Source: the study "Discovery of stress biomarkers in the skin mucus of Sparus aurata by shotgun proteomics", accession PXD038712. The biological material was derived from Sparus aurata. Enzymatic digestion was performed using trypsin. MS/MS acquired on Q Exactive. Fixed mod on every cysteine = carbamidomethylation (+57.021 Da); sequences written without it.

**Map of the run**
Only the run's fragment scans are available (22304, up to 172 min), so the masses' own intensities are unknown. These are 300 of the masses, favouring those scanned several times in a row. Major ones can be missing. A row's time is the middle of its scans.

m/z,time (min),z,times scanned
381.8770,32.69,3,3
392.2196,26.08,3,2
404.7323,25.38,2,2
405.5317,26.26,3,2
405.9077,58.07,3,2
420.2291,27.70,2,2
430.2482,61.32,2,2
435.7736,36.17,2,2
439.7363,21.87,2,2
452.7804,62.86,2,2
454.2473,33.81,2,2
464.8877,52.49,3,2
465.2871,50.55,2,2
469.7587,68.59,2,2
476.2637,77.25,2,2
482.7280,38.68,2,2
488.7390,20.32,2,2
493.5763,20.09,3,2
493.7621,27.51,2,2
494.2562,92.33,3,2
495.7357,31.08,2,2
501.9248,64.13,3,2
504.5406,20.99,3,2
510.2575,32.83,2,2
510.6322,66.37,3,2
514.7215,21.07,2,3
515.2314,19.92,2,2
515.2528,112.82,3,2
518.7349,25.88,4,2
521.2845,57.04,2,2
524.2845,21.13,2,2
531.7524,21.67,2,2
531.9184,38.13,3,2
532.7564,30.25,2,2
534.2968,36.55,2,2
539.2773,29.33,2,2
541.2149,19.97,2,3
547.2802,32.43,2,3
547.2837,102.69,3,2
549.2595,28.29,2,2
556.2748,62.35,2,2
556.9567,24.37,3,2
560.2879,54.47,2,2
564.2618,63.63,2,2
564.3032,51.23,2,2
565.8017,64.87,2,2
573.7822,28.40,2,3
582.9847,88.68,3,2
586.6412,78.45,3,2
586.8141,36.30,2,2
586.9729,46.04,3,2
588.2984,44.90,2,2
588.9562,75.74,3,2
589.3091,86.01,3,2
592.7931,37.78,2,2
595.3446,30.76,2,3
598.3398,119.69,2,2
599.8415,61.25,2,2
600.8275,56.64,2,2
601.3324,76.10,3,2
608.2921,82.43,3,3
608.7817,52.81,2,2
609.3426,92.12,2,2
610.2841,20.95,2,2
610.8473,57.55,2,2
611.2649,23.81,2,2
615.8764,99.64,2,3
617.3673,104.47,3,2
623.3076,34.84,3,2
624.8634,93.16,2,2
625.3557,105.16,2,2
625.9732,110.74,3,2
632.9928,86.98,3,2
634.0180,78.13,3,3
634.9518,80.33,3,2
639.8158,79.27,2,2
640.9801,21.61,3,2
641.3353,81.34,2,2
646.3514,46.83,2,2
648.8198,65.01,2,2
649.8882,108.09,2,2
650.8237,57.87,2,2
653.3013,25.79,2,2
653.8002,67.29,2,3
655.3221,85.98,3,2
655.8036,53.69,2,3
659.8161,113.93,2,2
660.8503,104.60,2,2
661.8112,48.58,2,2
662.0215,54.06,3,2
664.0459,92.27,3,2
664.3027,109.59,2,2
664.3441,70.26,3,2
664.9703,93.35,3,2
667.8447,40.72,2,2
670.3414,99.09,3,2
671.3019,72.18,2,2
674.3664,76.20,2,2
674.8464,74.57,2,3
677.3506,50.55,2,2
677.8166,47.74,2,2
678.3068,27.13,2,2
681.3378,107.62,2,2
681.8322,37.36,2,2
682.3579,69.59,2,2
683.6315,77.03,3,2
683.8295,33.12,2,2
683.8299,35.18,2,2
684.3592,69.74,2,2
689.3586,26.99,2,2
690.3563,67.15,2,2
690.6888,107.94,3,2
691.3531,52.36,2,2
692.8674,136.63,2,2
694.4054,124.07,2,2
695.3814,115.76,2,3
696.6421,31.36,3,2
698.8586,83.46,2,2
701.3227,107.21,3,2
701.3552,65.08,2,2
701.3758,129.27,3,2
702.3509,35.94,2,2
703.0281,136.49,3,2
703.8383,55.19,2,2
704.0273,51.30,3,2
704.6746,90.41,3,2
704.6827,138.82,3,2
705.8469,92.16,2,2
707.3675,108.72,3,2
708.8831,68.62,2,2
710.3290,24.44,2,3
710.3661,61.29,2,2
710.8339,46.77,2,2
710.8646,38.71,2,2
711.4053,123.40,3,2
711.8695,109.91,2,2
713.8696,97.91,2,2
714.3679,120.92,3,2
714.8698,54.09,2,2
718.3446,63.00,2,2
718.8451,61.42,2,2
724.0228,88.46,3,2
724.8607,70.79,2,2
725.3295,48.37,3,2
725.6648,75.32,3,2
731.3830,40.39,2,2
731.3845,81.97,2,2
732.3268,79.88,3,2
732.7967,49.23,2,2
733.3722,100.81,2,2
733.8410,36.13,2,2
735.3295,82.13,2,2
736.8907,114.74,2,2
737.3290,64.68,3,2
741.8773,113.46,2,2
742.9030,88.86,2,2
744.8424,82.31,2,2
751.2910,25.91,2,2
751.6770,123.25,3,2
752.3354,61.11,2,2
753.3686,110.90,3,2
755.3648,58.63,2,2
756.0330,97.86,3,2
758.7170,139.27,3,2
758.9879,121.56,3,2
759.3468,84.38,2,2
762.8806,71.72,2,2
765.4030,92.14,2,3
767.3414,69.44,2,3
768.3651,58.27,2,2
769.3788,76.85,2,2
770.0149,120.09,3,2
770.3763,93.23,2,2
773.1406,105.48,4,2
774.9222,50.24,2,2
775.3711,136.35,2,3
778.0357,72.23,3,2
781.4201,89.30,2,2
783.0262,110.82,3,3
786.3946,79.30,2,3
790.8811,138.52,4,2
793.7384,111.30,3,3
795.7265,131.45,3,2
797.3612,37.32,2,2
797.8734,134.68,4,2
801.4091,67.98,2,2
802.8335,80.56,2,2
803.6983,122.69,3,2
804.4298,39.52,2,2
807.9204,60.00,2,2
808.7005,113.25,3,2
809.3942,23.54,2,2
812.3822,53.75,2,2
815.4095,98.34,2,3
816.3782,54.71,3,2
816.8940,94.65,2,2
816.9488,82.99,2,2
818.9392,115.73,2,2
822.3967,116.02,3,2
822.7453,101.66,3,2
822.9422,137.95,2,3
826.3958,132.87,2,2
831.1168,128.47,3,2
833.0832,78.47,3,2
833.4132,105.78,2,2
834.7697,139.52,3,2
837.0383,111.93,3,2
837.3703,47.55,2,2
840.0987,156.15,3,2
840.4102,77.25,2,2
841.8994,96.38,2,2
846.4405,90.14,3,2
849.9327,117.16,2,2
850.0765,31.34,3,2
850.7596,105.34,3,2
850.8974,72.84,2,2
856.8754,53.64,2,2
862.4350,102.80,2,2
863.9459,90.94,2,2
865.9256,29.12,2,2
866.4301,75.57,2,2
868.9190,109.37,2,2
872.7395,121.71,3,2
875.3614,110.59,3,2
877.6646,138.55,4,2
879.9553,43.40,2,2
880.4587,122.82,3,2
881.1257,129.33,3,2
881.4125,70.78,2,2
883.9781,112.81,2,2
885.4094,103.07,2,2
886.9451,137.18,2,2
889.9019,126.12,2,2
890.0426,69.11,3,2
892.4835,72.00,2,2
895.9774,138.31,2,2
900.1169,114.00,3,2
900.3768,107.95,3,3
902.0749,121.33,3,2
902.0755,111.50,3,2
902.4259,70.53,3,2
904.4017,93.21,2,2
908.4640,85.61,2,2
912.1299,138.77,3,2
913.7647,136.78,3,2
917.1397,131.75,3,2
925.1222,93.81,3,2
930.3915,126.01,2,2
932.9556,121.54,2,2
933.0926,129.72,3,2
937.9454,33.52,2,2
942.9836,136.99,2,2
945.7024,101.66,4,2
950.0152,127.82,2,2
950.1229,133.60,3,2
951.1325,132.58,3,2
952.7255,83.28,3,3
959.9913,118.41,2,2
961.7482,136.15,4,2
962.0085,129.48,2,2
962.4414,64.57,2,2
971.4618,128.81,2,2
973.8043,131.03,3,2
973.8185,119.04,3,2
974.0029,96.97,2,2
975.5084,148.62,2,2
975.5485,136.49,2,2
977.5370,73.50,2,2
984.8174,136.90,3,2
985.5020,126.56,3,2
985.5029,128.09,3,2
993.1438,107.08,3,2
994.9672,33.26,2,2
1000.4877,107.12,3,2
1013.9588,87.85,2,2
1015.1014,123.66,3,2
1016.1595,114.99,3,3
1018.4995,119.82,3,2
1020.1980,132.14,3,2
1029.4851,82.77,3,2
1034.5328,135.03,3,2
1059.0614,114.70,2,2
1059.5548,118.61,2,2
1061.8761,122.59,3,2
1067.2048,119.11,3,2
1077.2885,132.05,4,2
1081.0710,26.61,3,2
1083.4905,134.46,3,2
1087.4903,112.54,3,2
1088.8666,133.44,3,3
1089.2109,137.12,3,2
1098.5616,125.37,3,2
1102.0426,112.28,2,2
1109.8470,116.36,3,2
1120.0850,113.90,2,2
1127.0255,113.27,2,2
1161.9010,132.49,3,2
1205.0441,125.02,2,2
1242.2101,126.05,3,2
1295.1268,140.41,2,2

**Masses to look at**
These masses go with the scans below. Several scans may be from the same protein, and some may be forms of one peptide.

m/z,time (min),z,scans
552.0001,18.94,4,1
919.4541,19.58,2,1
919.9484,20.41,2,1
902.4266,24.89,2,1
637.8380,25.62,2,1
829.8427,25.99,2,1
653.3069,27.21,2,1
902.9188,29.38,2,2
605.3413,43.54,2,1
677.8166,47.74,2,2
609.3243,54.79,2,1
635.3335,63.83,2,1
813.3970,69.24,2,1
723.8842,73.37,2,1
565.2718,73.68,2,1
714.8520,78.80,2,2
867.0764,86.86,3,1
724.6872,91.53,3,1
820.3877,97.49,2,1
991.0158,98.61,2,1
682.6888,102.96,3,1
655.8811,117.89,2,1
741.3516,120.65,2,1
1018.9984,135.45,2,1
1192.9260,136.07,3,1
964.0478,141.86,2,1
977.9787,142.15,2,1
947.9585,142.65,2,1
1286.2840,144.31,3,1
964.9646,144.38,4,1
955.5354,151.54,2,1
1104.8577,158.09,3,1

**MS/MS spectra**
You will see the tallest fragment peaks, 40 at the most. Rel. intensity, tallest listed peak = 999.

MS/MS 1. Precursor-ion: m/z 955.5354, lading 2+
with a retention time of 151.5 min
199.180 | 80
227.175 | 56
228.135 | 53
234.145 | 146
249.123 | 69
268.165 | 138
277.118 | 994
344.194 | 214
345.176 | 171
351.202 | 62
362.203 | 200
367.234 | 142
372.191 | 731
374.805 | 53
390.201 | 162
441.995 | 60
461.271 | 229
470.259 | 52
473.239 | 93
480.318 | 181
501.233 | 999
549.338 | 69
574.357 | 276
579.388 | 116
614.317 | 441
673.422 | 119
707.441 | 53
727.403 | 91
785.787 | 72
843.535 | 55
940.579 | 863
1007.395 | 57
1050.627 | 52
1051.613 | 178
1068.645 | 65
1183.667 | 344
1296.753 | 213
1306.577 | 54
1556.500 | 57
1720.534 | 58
Interpretation: (-17.03)-QIFELLDQPGLVLVQSK
Match probability: 0.99
Interpreted peaks: 234.145 = y(2); 362.203 = y(3); 461.271 = y(4); 574.357 = y(5); 673.422 = y(6); 843.535 = y(8); 940.579 = y(9); 1068.645 = y(10); 1183.667 = y(11); 1296.753 = y(12); 372.191 = b(3); 501.233 = b(4); 614.317 = b(5); 727.403 = b(6); 345.176 = y(3)-NH3; 1050.627 = y(10)-H2O; 1051.613 = y(10)-NH3; 344.194 = a(3); 473.239 = a(4); 199.180 = internal LL-CO; 227.175 = internal LL; 228.135 = internal VQ; 249.123 = internal FE-CO; 268.165 = internal PGL; 277.118 = internal FE; 367.234 = internal PGLV; 390.201 = internal IFE; 470.259 = internal LLDQ; 480.318 = internal PGLVL; 579.388 = internal PGLVLV

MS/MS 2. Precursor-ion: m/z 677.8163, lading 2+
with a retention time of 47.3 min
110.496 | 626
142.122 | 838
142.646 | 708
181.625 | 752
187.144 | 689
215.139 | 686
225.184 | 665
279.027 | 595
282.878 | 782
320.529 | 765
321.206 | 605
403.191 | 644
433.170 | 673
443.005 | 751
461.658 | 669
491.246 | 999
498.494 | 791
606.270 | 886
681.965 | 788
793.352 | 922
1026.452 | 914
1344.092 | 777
Interpretation: ITNYAWDQSEK
Match probability: 0.90
Interpreted peaks: 491.246 = y(4); 606.270 = y(5); 1026.452 = y(8); 215.139 = b(2); 187.144 = a(2)

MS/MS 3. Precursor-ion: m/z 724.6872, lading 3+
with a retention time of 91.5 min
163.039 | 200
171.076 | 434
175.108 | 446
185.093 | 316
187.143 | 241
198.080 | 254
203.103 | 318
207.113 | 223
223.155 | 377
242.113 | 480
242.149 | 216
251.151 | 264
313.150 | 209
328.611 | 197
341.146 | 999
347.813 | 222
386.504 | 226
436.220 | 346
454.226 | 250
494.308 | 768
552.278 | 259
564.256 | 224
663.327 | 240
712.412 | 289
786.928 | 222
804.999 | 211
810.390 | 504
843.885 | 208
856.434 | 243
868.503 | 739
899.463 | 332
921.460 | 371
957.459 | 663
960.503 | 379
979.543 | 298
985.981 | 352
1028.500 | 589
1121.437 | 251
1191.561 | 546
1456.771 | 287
Interpretation: TTEEELRAEDVSFLQNYK
Match probability: 0.60
Lower-ranked matches: anything else (prob. 0.40)
Interpreted peaks: 552.278 = y(4); 899.463 = y(7); 856.434 = y(14)++; 203.103 = b(2); 185.093 = b(2)-H2O; 175.108 = a(2)

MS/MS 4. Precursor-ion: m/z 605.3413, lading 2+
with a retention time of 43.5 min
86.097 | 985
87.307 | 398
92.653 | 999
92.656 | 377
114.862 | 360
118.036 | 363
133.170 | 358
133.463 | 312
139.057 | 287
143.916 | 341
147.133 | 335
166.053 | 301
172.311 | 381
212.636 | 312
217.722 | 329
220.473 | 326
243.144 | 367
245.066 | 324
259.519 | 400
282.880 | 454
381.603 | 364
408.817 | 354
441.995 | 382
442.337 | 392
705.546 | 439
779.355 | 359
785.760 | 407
Interpretation: no peptide assigned

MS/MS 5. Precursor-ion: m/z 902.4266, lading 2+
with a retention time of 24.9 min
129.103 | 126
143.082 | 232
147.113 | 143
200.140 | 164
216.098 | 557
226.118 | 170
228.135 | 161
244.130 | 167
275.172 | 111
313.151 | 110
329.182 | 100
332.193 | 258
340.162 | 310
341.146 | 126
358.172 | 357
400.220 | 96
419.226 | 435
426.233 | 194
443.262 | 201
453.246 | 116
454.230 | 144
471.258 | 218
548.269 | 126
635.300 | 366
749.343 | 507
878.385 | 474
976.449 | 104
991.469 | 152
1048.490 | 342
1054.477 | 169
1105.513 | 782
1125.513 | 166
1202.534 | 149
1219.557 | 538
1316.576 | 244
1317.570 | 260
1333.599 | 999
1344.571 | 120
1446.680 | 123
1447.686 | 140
Interpretation: AATNINNGGLENSESGGAK
Match probability: 0.99
Interpreted peaks: 147.113 = y(1); 275.172 = y(3); 332.193 = y(4); 419.226 = y(5); 548.269 = y(6); 635.300 = y(7); 749.343 = y(8); 878.385 = y(9); 991.469 = y(10); 1048.490 = y(11); 1105.513 = y(12); 1219.557 = y(13); 1333.599 = y(14); 1446.680 = y(15); 143.082 = b(2); 244.130 = b(3); 358.172 = b(4); 471.258 = b(5); 129.103 = y(1)-H2O; 200.140 = y(2)-H2O; 1202.534 = y(13)-NH3; 1316.576 = y(14)-NH3; 226.118 = b(3)-H2O; 340.162 = b(4)-H2O; 341.146 = b(4)-NH3; 453.246 = b(5)-H2O; 454.230 = b(5)-NH3; 443.262 = a(5); 216.098 = internal TN; 228.135 = internal NI; 329.182 = internal TNI; 400.220 = internal ATNI; 1317.570 = y(14)-NH3 isotope; 1447.686 = y(15) isotope

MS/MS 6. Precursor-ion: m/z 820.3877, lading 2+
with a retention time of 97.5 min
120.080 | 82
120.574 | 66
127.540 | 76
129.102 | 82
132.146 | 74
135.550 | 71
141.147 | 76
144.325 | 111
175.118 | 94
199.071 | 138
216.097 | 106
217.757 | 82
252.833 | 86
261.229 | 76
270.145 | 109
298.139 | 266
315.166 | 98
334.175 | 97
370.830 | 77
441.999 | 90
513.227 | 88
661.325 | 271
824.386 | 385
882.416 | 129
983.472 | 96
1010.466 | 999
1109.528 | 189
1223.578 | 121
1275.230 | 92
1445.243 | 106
Interpretation: DTVTNVWYSVNGER
Match probability: 0.90
Interpreted peaks: 175.118 = y(1); 661.325 = y(6); 824.386 = y(7); 1010.466 = y(8); 1109.528 = y(9); 1223.578 = y(10); 199.071 = b(2)-H2O; 298.139 = b(3)-H2O; 513.227 = b(5)-H2O; 216.097 = internal TN; 315.166 = internal VTN

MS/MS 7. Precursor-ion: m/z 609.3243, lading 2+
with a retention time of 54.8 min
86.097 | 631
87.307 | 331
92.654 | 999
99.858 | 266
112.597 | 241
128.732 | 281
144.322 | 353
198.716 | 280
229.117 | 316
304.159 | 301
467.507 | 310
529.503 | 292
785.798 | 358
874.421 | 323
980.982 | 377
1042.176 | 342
Interpretation: DIRMRELER
Match probability: 0.90
Interpreted peaks: 304.159 = y(2); 229.117 = b(2); 86.097 = imm. L/I

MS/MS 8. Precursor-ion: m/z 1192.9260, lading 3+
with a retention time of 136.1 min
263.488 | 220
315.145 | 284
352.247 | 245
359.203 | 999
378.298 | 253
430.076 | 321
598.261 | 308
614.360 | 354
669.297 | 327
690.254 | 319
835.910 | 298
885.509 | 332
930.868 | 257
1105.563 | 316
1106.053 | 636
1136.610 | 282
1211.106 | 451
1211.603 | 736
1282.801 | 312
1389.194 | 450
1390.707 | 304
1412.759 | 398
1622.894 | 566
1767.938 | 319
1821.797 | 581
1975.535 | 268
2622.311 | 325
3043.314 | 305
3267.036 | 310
Interpretation: ETWQAALGALNPNPTDN(+0.98)CPLYLNHATVAALPSR
Match probability: 0.35
Lower-ranked matches: ETWQAALGALN(+0.98)PNPTDNCPLYLNHATVAALPSR (prob. 0.25); ETWQAALGALNPN(+0.98)PTDNCPLYLNHATVAALPSR (prob. 0.15); ETWQAALGALNPNPTDNCPLYLNHATVAALPSR isolated at M+1 (prob. 0.05); anything else (prob. 0.20)
Interpreted peaks under the best match: 359.203 = y(3); 614.360 = y(6); 885.509 = y(9); 1136.610 = y(11); 1412.759 = y(13); 1622.894 = y(15); 1106.053 = y(20)++; 1211.603 = y(22)++; 1389.194 = y(26)++; 598.261 = b(5)-H2O; 669.297 = b(6)-H2O; 315.145 = internal WQ

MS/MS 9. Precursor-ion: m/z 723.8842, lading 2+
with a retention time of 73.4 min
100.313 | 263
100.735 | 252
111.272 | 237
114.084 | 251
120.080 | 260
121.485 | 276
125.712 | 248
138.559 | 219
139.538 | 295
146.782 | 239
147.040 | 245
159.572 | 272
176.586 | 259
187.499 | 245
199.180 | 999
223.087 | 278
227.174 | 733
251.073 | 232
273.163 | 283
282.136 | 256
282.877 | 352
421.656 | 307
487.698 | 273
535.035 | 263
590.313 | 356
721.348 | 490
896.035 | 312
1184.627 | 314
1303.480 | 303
Interpretation: LLATAQQMLQDSK
Match probability: 0.90
Interpreted peaks: 590.313 = y(5); 721.348 = y(6); 227.174 = b(2); 199.180 = a(2)

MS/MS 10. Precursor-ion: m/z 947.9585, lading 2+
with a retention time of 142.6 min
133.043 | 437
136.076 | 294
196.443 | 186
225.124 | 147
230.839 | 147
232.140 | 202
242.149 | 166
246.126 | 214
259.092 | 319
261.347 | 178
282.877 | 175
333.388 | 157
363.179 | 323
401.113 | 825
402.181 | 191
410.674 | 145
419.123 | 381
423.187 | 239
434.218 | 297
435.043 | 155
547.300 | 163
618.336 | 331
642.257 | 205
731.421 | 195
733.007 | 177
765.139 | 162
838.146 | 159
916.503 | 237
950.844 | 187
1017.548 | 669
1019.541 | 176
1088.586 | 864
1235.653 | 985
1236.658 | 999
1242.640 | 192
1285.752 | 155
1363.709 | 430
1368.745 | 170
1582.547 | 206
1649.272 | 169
Interpretation: EECLQFATNALALAMGR
Match probability: 0.99
Interpreted peaks: 232.140 = y(2); 363.179 = y(3); 434.218 = y(4); 547.300 = y(5); 618.336 = y(6); 731.421 = y(7); 916.503 = y(9); 1017.548 = y(10); 1088.586 = y(11); 1235.653 = y(12); 1363.709 = y(13); 259.092 = b(2); 419.123 = b(3); 401.113 = b(3)-H2O; 642.257 = b(5)-H2O; 242.149 = internal LQ; 402.181 = internal CLQ; 133.043 = imm. C(cam); 1236.658 = y(12) isotope

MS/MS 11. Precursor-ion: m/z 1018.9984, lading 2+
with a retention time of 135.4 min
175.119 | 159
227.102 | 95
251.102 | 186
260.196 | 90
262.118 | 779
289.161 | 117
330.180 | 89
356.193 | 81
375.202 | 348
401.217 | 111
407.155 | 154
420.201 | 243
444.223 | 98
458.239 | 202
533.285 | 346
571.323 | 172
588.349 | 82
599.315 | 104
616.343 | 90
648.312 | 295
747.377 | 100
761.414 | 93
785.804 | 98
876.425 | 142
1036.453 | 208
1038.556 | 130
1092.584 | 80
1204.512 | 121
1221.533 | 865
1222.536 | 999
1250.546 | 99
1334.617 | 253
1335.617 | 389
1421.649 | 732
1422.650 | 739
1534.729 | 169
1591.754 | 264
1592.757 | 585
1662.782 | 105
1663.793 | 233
Interpretation: FNLAGLSIGQCEVDIMNR
Match probability: 0.99
Interpreted peaks: 175.119 = y(1); 289.161 = y(2); 420.201 = y(3); 533.285 = y(4); 648.312 = y(5); 747.377 = y(6); 876.425 = y(7); 1036.453 = y(8); 1221.533 = y(10); 1334.617 = y(11); 1421.649 = y(12); 1534.729 = y(13); 1591.754 = y(14); 1662.782 = y(15); 262.118 = b(2); 375.202 = b(3); 616.343 = b(6); 1204.512 = y(10)-NH3; 599.315 = b(6)-NH3; 588.349 = a(6); 356.193 = internal NLAG; 1222.536 = y(10) isotope; 1335.617 = y(11) isotope; 1422.650 = y(12) isotope

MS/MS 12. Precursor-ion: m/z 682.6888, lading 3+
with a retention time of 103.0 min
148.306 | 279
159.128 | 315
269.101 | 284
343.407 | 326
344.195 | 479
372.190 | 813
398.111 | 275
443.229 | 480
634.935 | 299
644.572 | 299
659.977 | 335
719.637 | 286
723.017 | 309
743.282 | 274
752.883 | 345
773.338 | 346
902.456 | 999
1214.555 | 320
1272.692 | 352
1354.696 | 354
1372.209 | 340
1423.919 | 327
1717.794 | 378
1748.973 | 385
Interpretation: (-17.03)-QFLAVASTSQKPSDDVLTR
Match probability: 0.60
Lower-ranked matches: anything else (prob. 0.40)
Interpreted peaks: 902.456 = y(8); 752.883 = y(14)++; 372.190 = b(3); 443.229 = b(4); 344.195 = a(3)

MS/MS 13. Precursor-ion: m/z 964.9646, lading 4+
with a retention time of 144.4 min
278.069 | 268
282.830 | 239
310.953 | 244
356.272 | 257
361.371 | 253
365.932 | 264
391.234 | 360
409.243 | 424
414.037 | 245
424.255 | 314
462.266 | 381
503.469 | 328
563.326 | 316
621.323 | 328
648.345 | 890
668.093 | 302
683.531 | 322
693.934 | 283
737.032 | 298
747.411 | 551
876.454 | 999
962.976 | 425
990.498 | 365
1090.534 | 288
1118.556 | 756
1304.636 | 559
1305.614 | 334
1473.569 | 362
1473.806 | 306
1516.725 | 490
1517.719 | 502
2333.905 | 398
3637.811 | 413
Interpretation: SNGLGPVMSGNTAYPVINCPPLTPDWGAQDVWSSLR
Match probability: 0.60
Lower-ranked matches: anything else (prob. 0.40)
Interpreted peaks: 462.266 = y(4); 648.345 = y(5); 747.411 = y(6); 990.498 = y(8); 1118.556 = y(10); 1304.636 = y(11); 1516.725 = y(13); 962.976 = y(17)++; 409.243 = internal PPLT; 424.255 = internal PVIN; 621.323 = internal PPLTPD; 1517.719 = y(13) isotope

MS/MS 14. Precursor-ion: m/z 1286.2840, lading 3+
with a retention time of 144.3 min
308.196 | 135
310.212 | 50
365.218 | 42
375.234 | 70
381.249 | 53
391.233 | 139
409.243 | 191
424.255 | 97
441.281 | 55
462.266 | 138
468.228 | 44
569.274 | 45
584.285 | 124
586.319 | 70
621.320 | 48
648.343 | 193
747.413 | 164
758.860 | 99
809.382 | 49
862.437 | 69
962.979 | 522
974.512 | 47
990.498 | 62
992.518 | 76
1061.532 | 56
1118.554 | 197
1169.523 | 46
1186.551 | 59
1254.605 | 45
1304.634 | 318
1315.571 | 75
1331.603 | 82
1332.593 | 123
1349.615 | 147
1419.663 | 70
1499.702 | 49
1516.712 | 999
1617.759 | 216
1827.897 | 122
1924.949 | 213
Interpretation: SNGLGPVMSGNTAYPVINCPPLTPDWGAQDVWSSLR
Match probability: 0.90
Interpreted peaks: 375.234 = y(3); 462.266 = y(4); 648.343 = y(5); 747.413 = y(6); 862.437 = y(7); 990.498 = y(8); 1061.532 = y(9); 1118.554 = y(10); 1304.634 = y(11); 1419.663 = y(12); 1516.712 = y(13); 758.860 = y(13)++; 1617.759 = y(14); 809.382 = y(14)++; 1827.897 = y(16); 1924.949 = y(17); 962.979 = y(17)++; 1254.605 = y(22)++; 1186.551 = b(13); 1349.615 = b(14); 1169.523 = b(13)-NH3; 1331.603 = b(14)-H2O; 1332.593 = b(14)-NH3; 308.196 = internal PPL; 310.212 = internal PVI; 409.243 = internal PPLT; 424.255 = internal PVIN; 468.228 = internal CPPL; 584.285 = internal PVINC; 621.320 = internal PPLTPD

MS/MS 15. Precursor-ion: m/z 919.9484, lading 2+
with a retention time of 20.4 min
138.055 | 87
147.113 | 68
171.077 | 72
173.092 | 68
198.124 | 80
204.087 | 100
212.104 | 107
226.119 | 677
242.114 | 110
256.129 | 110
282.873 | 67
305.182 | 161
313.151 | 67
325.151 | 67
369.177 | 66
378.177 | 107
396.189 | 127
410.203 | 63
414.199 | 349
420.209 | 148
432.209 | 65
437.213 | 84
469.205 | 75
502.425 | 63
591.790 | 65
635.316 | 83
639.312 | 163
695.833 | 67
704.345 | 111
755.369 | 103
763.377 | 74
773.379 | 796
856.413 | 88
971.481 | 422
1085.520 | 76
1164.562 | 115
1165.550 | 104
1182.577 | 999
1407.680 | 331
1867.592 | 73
Interpretation: ATATSPQPNPTPQQN(+0.98)GTK
Match probability: 0.98
Interpreted peaks: 147.113 = y(1); 305.182 = y(3); 420.209 = y(4); 773.379 = y(7); 971.481 = y(9); 1085.520 = y(10); 1182.577 = y(11); 591.790 = y(11)++; 1407.680 = y(13); 704.345 = y(13)++; 173.092 = b(2); 432.209 = b(5); 755.369 = y(7)-H2O; 856.413 = y(8)-H2O; 1164.562 = y(11)-H2O; 1165.550 = y(11)-NH3; 695.833 = y(13)-NH3++; 226.119 = b(3)-H2O; 414.199 = b(5)-H2O; 639.312 = b(7)-H2O; 212.104 = internal PN; 313.151 = internal SPQ; 410.203 = internal SPQP; 437.213 = internal PQPN; 469.205 = internal PQQN(+0.98); 635.316 = internal PQPNPT

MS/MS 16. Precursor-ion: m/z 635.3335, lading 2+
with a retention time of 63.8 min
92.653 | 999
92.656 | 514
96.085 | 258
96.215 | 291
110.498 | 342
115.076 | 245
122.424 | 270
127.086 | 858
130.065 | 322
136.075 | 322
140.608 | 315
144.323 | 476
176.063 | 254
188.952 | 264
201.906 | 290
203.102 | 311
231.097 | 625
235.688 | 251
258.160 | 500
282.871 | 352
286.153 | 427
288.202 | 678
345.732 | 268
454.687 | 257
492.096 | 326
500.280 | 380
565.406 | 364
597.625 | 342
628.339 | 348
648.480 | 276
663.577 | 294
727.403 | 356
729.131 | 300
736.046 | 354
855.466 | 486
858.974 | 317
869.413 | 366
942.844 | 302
Interpretation: VWEQVQPDLR
Match probability: 0.99
Interpreted peaks: 288.202 = y(2); 500.280 = y(4); 628.339 = y(5); 727.403 = y(6); 855.466 = y(7); 286.153 = b(2); 258.160 = a(2)

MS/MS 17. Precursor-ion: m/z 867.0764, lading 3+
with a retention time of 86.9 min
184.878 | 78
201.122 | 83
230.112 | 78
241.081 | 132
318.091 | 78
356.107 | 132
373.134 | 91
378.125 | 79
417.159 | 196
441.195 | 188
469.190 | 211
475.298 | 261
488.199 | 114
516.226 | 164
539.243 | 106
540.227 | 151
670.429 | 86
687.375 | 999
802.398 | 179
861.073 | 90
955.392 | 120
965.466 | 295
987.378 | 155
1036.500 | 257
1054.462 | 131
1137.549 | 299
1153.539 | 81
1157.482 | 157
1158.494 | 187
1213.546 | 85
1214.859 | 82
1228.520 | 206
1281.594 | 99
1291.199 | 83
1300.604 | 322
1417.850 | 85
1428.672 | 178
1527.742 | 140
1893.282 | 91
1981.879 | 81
Interpretation: QEDLAVDSDVVQYTAYDPDTARK
Match probability: 0.90
Interpreted peaks: 475.298 = y(4); 687.375 = y(6); 802.398 = y(7); 965.466 = y(8); 1036.500 = y(9); 1137.549 = y(10); 1300.604 = y(11); 1428.672 = y(12); 1527.742 = y(13); 373.134 = b(3); 241.081 = b(2)-NH3; 356.107 = b(3)-NH3; 469.190 = b(4)-NH3; 539.243 = b(5)-H2O; 540.227 = b(5)-NH3; 955.392 = b(9)-H2O; 1054.462 = b(10)-H2O; 1153.539 = b(11)-H2O; 1281.594 = b(12)-H2O; 230.112 = a(2); 861.073 = prec-H2O+++; 318.091 = internal DSD; 417.159 = internal VDSD

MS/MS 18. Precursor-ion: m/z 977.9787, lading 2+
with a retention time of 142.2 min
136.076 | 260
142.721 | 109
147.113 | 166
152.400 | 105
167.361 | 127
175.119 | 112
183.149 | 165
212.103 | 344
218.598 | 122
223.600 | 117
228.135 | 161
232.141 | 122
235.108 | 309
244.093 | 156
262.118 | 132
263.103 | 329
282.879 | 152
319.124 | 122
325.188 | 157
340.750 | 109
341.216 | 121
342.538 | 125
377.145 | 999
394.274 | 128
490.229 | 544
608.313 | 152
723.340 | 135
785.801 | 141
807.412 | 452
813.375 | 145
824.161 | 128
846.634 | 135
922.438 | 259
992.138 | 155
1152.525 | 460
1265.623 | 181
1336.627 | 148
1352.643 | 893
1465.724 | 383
Interpretation: DFNLISITEDGAAANFTR
Match probability: 0.99
Interpreted peaks: 175.119 = y(1); 608.313 = y(5); 807.412 = y(8); 922.438 = y(9); 1152.525 = y(11); 1265.623 = y(12); 1352.643 = y(13); 1465.724 = y(14); 263.103 = b(2); 377.145 = b(3); 490.229 = b(4); 235.108 = a(2); 228.135 = internal NL; 244.093 = internal DGA; 262.118 = internal FN; 341.216 = internal NLI

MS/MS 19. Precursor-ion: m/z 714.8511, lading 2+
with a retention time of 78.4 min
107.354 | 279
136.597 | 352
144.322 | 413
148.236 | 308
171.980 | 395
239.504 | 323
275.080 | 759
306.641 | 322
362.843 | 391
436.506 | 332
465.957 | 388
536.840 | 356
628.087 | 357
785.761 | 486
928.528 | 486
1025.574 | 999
Interpretation: CNEPPVWSQLAK
Match probability: 0.90
Interpreted peaks: 928.528 = y(8); 1025.574 = y(9); 275.080 = b(2)

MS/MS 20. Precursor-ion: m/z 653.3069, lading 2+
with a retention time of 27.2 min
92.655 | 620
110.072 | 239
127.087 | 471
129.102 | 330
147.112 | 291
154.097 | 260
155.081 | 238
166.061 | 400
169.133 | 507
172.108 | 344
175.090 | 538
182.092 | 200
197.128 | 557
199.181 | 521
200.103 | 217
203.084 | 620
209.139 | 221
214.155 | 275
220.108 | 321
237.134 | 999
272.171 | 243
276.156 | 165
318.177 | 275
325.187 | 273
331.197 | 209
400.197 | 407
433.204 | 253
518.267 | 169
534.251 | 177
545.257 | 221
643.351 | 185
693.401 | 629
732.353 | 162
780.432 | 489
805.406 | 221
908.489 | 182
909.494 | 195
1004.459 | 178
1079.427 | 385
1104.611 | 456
Interpretation: AMVSNAQLDNDK
Match probability: 0.90
Interpreted peaks: 147.112 = y(1); 732.353 = y(6); 1004.459 = y(9); 203.084 = b(2); 129.102 = y(1)-H2O; 175.090 = a(2)
Apparently also in the isolation window: QAPVQSPQPVPR (2+), giving 200.103 = b(2); 272.171 = y(2); 693.401 = y(6); 780.432 = y(7); 908.489 = y(8); 1104.611 = y(10)

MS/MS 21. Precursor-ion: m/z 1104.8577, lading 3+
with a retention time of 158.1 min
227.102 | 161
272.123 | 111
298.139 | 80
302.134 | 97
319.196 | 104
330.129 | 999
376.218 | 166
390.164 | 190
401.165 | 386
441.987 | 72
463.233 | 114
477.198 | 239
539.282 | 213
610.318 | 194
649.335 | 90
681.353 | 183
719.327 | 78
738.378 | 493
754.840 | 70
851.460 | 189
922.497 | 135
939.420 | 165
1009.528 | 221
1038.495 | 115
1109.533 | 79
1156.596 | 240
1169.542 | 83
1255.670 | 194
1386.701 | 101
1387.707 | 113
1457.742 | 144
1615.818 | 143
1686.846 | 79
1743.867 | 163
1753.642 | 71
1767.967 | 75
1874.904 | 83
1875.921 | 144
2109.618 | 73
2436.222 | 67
Interpretation: (+42.01)-SAEAPEYSPFFAVMGASAAMVFSALGAAYGTAK
Match probability: 0.99
Interpreted peaks: 319.196 = y(3); 376.218 = y(4); 539.282 = y(5); 610.318 = y(6); 681.353 = y(7); 738.378 = y(8); 851.460 = y(9); 922.497 = y(10); 1009.528 = y(11); 1156.596 = y(12); 1255.670 = y(13); 1386.701 = y(14); 1457.742 = y(15); 1615.818 = y(17); 1686.846 = y(18); 1743.867 = y(19); 1874.904 = y(20); 2436.222 = y(25); 330.129 = b(3); 401.165 = b(4); 302.134 = a(3); 227.102 = internal PE; 272.123 = internal AEA; 298.139 = internal EAP; 390.164 = internal PEY; 463.233 = internal PFFA; 477.198 = internal PEYS; 1387.707 = y(14) isotope; 1875.921 = y(20) isotope

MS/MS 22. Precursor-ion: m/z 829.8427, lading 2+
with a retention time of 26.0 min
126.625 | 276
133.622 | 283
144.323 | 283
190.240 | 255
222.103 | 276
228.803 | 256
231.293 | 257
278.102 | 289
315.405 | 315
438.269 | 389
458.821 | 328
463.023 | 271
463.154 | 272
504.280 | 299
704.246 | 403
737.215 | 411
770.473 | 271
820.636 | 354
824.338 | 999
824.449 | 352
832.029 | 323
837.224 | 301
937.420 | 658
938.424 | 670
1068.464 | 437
Interpretation: ATGCNSMICCGTAQK
Match probability: 0.90
Interpreted peaks: 504.280 = y(5); 824.338 = y(7); 937.420 = y(8); 1068.464 = y(9); 704.246 = b(7)-H2O; 938.424 = y(8) isotope

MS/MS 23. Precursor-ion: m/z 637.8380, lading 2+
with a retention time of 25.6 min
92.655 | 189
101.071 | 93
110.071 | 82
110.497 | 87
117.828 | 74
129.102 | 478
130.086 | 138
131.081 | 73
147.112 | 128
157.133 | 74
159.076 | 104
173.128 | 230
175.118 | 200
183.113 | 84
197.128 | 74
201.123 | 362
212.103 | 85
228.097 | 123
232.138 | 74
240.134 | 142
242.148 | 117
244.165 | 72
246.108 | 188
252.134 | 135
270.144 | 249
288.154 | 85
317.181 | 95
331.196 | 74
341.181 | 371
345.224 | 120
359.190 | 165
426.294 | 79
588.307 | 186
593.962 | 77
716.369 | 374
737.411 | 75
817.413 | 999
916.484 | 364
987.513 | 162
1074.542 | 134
Interpretation: LSSAVTQNEAVR
Match probability: 0.99
Interpreted peaks: 175.118 = y(1); 345.224 = y(3); 588.307 = y(5); 716.369 = y(6); 817.413 = y(7); 916.484 = y(8); 987.513 = y(9); 1074.542 = y(10); 201.123 = b(2); 288.154 = b(3); 359.190 = b(4); 183.113 = b(2)-H2O; 270.144 = b(3)-H2O; 341.181 = b(4)-H2O; 173.128 = a(2); 331.196 = a(4); 131.081 = internal SA-CO; 159.076 = internal SA; 228.097 = internal SSA-H2O; 246.108 = internal SSA; 101.071 = imm. Q

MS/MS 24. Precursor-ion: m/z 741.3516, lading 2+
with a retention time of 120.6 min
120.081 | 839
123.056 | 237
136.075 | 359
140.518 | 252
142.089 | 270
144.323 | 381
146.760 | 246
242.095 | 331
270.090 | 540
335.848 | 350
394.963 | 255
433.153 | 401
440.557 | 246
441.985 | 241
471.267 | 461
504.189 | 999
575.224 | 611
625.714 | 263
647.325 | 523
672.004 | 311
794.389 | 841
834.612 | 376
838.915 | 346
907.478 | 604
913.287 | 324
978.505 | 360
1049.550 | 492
Interpretation: no peptide assigned

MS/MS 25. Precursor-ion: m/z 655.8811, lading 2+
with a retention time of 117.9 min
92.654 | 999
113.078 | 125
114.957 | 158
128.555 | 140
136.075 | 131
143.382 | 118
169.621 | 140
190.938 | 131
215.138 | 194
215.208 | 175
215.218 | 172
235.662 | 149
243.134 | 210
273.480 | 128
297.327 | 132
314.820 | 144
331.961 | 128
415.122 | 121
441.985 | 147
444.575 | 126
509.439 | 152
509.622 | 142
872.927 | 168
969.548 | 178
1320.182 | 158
Interpretation: ELVPLQELIEK
Match probability: 0.60
Lower-ranked matches: anything else (prob. 0.40)
Interpreted peaks: 969.548 = y(8); 243.134 = b(2); 215.138 = a(2)

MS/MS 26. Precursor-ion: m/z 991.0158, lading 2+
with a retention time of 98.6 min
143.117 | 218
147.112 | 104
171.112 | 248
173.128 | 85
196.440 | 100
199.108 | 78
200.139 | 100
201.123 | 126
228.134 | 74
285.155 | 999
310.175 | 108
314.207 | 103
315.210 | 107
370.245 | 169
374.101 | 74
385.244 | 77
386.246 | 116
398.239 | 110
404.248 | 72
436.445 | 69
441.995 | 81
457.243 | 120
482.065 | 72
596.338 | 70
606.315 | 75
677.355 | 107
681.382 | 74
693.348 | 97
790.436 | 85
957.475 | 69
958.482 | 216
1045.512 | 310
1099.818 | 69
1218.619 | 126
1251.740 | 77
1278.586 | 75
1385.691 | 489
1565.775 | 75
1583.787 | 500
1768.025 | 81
Interpretation: GINLPTPSGVSPNDLDASVK
Match probability: 0.90
Interpreted peaks: 147.112 = y(1); 404.248 = y(4); 958.482 = y(9); 1045.512 = y(10); 1385.691 = y(14); 693.348 = y(14)++; 1583.787 = y(16); 171.112 = b(2); 285.155 = b(3); 398.239 = b(4); 596.338 = b(6); 1565.775 = y(16)-H2O; 143.117 = a(2); 370.245 = a(4); 199.108 = internal PT; 200.139 = internal IN-CO; 228.134 = internal IN

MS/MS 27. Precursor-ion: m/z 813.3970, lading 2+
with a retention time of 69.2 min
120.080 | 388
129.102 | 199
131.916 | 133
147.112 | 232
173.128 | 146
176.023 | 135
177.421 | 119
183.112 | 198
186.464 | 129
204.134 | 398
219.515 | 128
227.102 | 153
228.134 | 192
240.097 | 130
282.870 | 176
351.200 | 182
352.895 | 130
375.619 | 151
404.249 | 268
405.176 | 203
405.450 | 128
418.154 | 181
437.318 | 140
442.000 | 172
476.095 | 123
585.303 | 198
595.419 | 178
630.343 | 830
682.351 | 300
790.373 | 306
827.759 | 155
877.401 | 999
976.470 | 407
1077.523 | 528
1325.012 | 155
Interpretation: GAVSSFTVSCPESIGK
Match probability: 0.99
Interpreted peaks: 147.112 = y(1); 204.134 = y(2); 404.249 = y(4); 630.343 = y(6); 790.373 = y(7); 877.401 = y(8); 976.470 = y(9); 1077.523 = y(10); 228.134 = b(3); 129.102 = y(1)-H2O; 227.102 = internal PE; 120.080 = imm. F

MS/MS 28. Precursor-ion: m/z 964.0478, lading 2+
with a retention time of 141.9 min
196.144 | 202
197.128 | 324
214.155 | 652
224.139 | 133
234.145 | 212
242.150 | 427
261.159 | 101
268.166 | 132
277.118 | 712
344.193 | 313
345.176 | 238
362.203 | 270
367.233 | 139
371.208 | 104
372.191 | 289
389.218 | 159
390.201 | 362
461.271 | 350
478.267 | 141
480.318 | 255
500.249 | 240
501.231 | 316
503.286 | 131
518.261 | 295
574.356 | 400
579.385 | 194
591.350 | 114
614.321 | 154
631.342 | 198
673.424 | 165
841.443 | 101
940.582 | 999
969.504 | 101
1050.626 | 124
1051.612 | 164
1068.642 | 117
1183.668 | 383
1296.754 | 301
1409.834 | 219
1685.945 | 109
Relative to scan 1, the neutral mass is about 17.02 Da heavier. Recurring here: scan 1's y(3), y(4), y(5), y(6), y(9), y(10), y(11) and y(12). Shifted by that mass: that scan's b(3) to 389.218, b(4) to 518.261, b(5) to 631.342.
Interpretation: QIFELLDQPGLVLVQSK
Match probability: 0.99
Interpreted peaks: 234.145 = y(2); 362.203 = y(3); 461.271 = y(4); 574.356 = y(5); 673.424 = y(6); 940.582 = y(9); 1068.642 = y(10); 1183.668 = y(11); 1296.754 = y(12); 1409.834 = y(13); 1685.945 = y(15); 242.150 = b(2); 389.218 = b(3); 518.261 = b(4); 631.342 = b(5); 344.193 = y(3)-H2O; 345.176 = y(3)-NH3; 1050.626 = y(10)-H2O; 1051.612 = y(10)-NH3; 224.139 = b(2)-H2O; 371.208 = b(3)-H2O; 372.191 = b(3)-NH3; 500.249 = b(4)-H2O; 501.231 = b(4)-NH3; 614.321 = b(5)-NH3; 841.443 = b(7)-H2O; 969.504 = b(8)-H2O; 214.155 = a(2); 261.159 = internal IF; 268.166 = internal PGL; 277.118 = internal FE; 367.233 = internal PGLV; 390.201 = internal IFE; 480.318 = internal PGLVL; 503.286 = internal IFEL; 579.385 = internal PGLVLV

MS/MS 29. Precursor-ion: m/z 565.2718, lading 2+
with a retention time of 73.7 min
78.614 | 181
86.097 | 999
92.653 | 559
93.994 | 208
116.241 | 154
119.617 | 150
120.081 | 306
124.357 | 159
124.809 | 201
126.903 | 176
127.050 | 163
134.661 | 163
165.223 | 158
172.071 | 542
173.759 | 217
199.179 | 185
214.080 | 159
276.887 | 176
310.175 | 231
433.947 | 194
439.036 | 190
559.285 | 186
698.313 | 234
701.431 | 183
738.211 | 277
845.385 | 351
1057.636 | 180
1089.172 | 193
Interpretation: GNIFLCDYK
Match probability: 0.99
Interpreted peaks: 310.175 = y(2); 698.313 = y(5); 845.385 = y(6); 172.071 = b(2); 86.097 = imm. L/I; 120.081 = imm. F

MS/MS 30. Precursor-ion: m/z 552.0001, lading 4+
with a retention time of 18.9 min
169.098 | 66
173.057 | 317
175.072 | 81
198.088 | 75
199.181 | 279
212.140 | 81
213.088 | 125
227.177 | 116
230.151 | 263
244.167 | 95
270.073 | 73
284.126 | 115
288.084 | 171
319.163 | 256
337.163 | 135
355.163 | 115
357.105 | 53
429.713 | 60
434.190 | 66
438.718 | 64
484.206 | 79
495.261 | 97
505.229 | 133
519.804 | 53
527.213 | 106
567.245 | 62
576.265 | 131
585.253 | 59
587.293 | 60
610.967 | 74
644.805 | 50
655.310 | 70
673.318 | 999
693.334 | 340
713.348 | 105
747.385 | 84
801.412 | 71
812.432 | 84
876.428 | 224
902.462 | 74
Interpretation: N(+0.98)GDSSETKPDAAETKPAADGDK
Match probability: 0.98
Interpreted peaks: 319.163 = y(3); 434.190 = y(4); 505.229 = y(5); 576.265 = y(6); 673.318 = y(7); 337.163 = y(7)++; 801.412 = y(8); 902.462 = y(9); 587.293 = y(12)++; 644.805 = y(13)++; 693.334 = y(14)++; 610.967 = y(18)+++; 173.057 = b(2); 288.084 = b(3); 655.310 = y(7)-H2O; 270.073 = b(3)-H2O; 357.105 = b(4)-H2O; 169.098 = internal PA; 175.072 = internal SS; 212.140 = internal TK-H2O; 213.088 = internal PD; 230.151 = internal TK; 284.126 = internal PDA; 355.163 = internal PDAA; 484.206 = internal PDAAE; 527.213 = internal PAADGD; 585.253 = internal PDAAET

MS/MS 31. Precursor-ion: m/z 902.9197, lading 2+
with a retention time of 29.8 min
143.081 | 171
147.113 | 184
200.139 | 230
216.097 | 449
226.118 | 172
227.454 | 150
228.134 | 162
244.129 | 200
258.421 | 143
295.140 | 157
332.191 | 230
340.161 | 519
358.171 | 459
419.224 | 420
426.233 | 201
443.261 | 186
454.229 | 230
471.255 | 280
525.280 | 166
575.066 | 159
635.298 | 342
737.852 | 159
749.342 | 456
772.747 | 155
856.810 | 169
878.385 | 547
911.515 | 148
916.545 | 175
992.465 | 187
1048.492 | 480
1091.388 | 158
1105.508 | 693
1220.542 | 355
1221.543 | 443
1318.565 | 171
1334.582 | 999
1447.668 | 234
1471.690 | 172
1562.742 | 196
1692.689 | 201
Compared with scan 5, this peptide measures about 0.99 Da heavier. Recurring here: scan 5's y(1), y(4), y(5), y(7), y(8), y(9), y(11) and y(12). Shifted by that mass: scan 5's y(13) to 1220.542, y(14) to 1334.582, y(15) to 1447.668.
Interpretation: AATNINN(+0.98)GGLENSESGGAK
Match probability: 0.98
Interpreted peaks: 147.113 = y(1); 332.191 = y(4); 419.224 = y(5); 635.298 = y(7); 749.342 = y(8); 878.385 = y(9); 1048.492 = y(11); 1105.508 = y(12); 1220.542 = y(13); 1334.582 = y(14); 1447.668 = y(15); 143.081 = b(2); 244.129 = b(3); 358.171 = b(4); 471.255 = b(5); 200.139 = y(2)-H2O; 226.118 = b(3)-H2O; 340.161 = b(4)-H2O; 454.229 = b(5)-NH3; 443.261 = a(5); 216.097 = internal TN; 228.134 = internal NI; 1221.543 = y(13) isotope

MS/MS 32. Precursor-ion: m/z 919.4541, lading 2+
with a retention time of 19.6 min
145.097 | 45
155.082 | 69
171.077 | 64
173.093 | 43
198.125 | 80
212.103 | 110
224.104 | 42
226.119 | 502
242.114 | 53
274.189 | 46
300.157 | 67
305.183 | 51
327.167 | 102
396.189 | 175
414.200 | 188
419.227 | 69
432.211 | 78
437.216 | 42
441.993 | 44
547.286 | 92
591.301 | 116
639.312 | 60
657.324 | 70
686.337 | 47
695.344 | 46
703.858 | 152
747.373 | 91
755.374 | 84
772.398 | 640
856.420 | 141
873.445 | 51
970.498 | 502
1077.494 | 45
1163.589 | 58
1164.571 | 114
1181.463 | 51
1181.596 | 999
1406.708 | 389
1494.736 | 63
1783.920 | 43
Relative to scan 15, this peptide measures about 0.99 Da lighter. Recurring here: that scan's b(2), b(5) and y(3). Moved by the same mass, divided by the ion's charge: scan 15's y(4) to 419.227, y(7) to 772.398, y(9) to 970.498, y(11) to 1181.596, y(11)++ to 591.301.
Interpretation: ATATSPQPNPTPQQNGTK
Match probability: 0.99
Interpreted peaks: 305.183 = y(3); 419.227 = y(4); 547.286 = y(5); 772.398 = y(7); 873.445 = y(8); 970.498 = y(9); 1181.596 = y(11); 591.301 = y(11)++; 1406.708 = y(13); 703.858 = y(13)++; 747.373 = y(14)++; 173.093 = b(2); 432.211 = b(5); 657.324 = b(7); 755.374 = y(7)-NH3; 856.420 = y(8)-NH3; 1164.571 = y(11)-NH3; 695.344 = y(13)-NH3++; 155.082 = b(2)-H2O; 226.119 = b(3)-H2O; 327.167 = b(4)-H2O; 414.200 = b(5)-H2O; 639.312 = b(7)-H2O; 145.097 = a(2); 212.103 = internal PN; 437.216 = internal PQPN

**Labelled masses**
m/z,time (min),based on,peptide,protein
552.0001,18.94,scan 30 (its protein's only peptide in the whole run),N(+0.98)GDSSETKPDAAETKPAADGDK,akap8l (rests on one peptide)
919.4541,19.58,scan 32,ATATSPQPNPTPQQNGTK,tomm34
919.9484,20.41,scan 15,ATATSPQPNPTPQQN(+0.98)GTK,tomm34
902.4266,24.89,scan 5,AATNINNGGLENSESGGAK,Amine oxidase (A0A671U7Z9)
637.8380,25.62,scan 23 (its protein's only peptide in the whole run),LSSAVTQNEAVR,GCC2 (rests on one peptide)
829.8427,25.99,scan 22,ATGCNSMICCGTAQK,Calpain-1 catalytic subunit-like (A0A671TZG3)
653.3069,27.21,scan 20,AMVSNAQLDNDK,LRRFIP2
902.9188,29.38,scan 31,AATNINN(+0.98)GGLENSESGGAK,Amine oxidase (A0A671U7Z9)
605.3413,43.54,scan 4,unlabelled,-
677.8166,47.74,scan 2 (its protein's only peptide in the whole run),ITNYAWDQSEK,CACYBP (rests on one peptide)
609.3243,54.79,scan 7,DIRMRELER,LRRFIP2
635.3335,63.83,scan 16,VWEQVQPDLR,AIMP1
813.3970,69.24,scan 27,GAVSSFTVSCPESIGK,"Arachidonate 12-lipoxygenase, 12R-type-like (A0A671WZH0)"
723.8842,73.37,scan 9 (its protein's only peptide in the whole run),LLATAQQMLQDSK,PKN2 (rests on one peptide)
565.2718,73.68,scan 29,GNIFLCDYK,"Arachidonate 12-lipoxygenase, 12R-type-like (A0A671WZH0)"
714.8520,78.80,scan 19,CNEPPVWSQLAK,a variant or close relative of cltca
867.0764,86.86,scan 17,QEDLAVDSDVVQYTAYDPDTARK,CDH1
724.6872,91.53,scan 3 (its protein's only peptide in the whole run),TTEEELRAEDVSFLQNYK (uncertain),"a variant or close relative of Tripartite motif containing 35-13 (A0A671XWG1), if the peptide is right (rests on one peptide)"
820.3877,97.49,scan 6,DTVTNVWYSVNGER,EIF3I
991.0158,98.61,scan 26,GINLPTPSGVSPNDLDASVK,CC2D1A
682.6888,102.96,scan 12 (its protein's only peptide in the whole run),(-17.03)-QFLAVASTSQKPSDDVLTR (uncertain),"CAP1, if the peptide is right (rests on one peptide)"
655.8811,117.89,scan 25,ELVPLQELIEK (uncertain),"MOB kinase activator 1Bb (A0A671VEH1), if the peptide is right"
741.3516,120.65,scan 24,unlabelled,-
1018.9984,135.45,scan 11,FNLAGLSIGQCEVDIMNR,PAICS
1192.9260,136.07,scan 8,ETWQAALGALNPNPTDN(+0.98)CPLYLNHATVAALPSR (modification uncertain),NPEPL1
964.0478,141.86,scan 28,QIFELLDQPGLVLVQSK,PAICS
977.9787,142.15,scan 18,DFNLISITEDGAAANFTR,mvb12a
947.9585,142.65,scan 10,EECLQFATNALALAMGR,psmb12
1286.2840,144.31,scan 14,SNGLGPVMSGNTAYPVINCPPLTPDWGAQDVWSSLR,PAICS
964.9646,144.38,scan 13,SNGLGPVMSGNTAYPVINCPPLTPDWGAQDVWSSLR (uncertain),"PAICS, if the peptide is right"
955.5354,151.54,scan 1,(-17.03)-QIFELLDQPGLVLVQSK,PAICS
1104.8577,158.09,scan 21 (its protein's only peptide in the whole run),(+42.01)-SAEAPEYSPFFAVMGASAAMVFSALGAAYGTAK,ATP6V0C (rests on one peptide)

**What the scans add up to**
- Scans 1, 11, 14 and 28: 3 peptides of PurE domain-containing protein (PAICS, A0A671TYT7). These scans cover residues 634-650, 764-781 and 946-981 of its 1039 residues. Scan 13 may belong here too.
- Scans 7 and 20: 2 peptides of Leucine-rich repeat flightless-interacting protein 2 (LRRFIP2, A0A671XM37). These scans cover residues 47-55 and 413-424 of its 752 residues.
- Scans 27 and 29: 2 peptides of Arachidonate 12-lipoxygenase, 12R-type-like (LOC115592157, A0A671WZH0). These scans cover residues 50-65 and 280-288 of its 670 residues.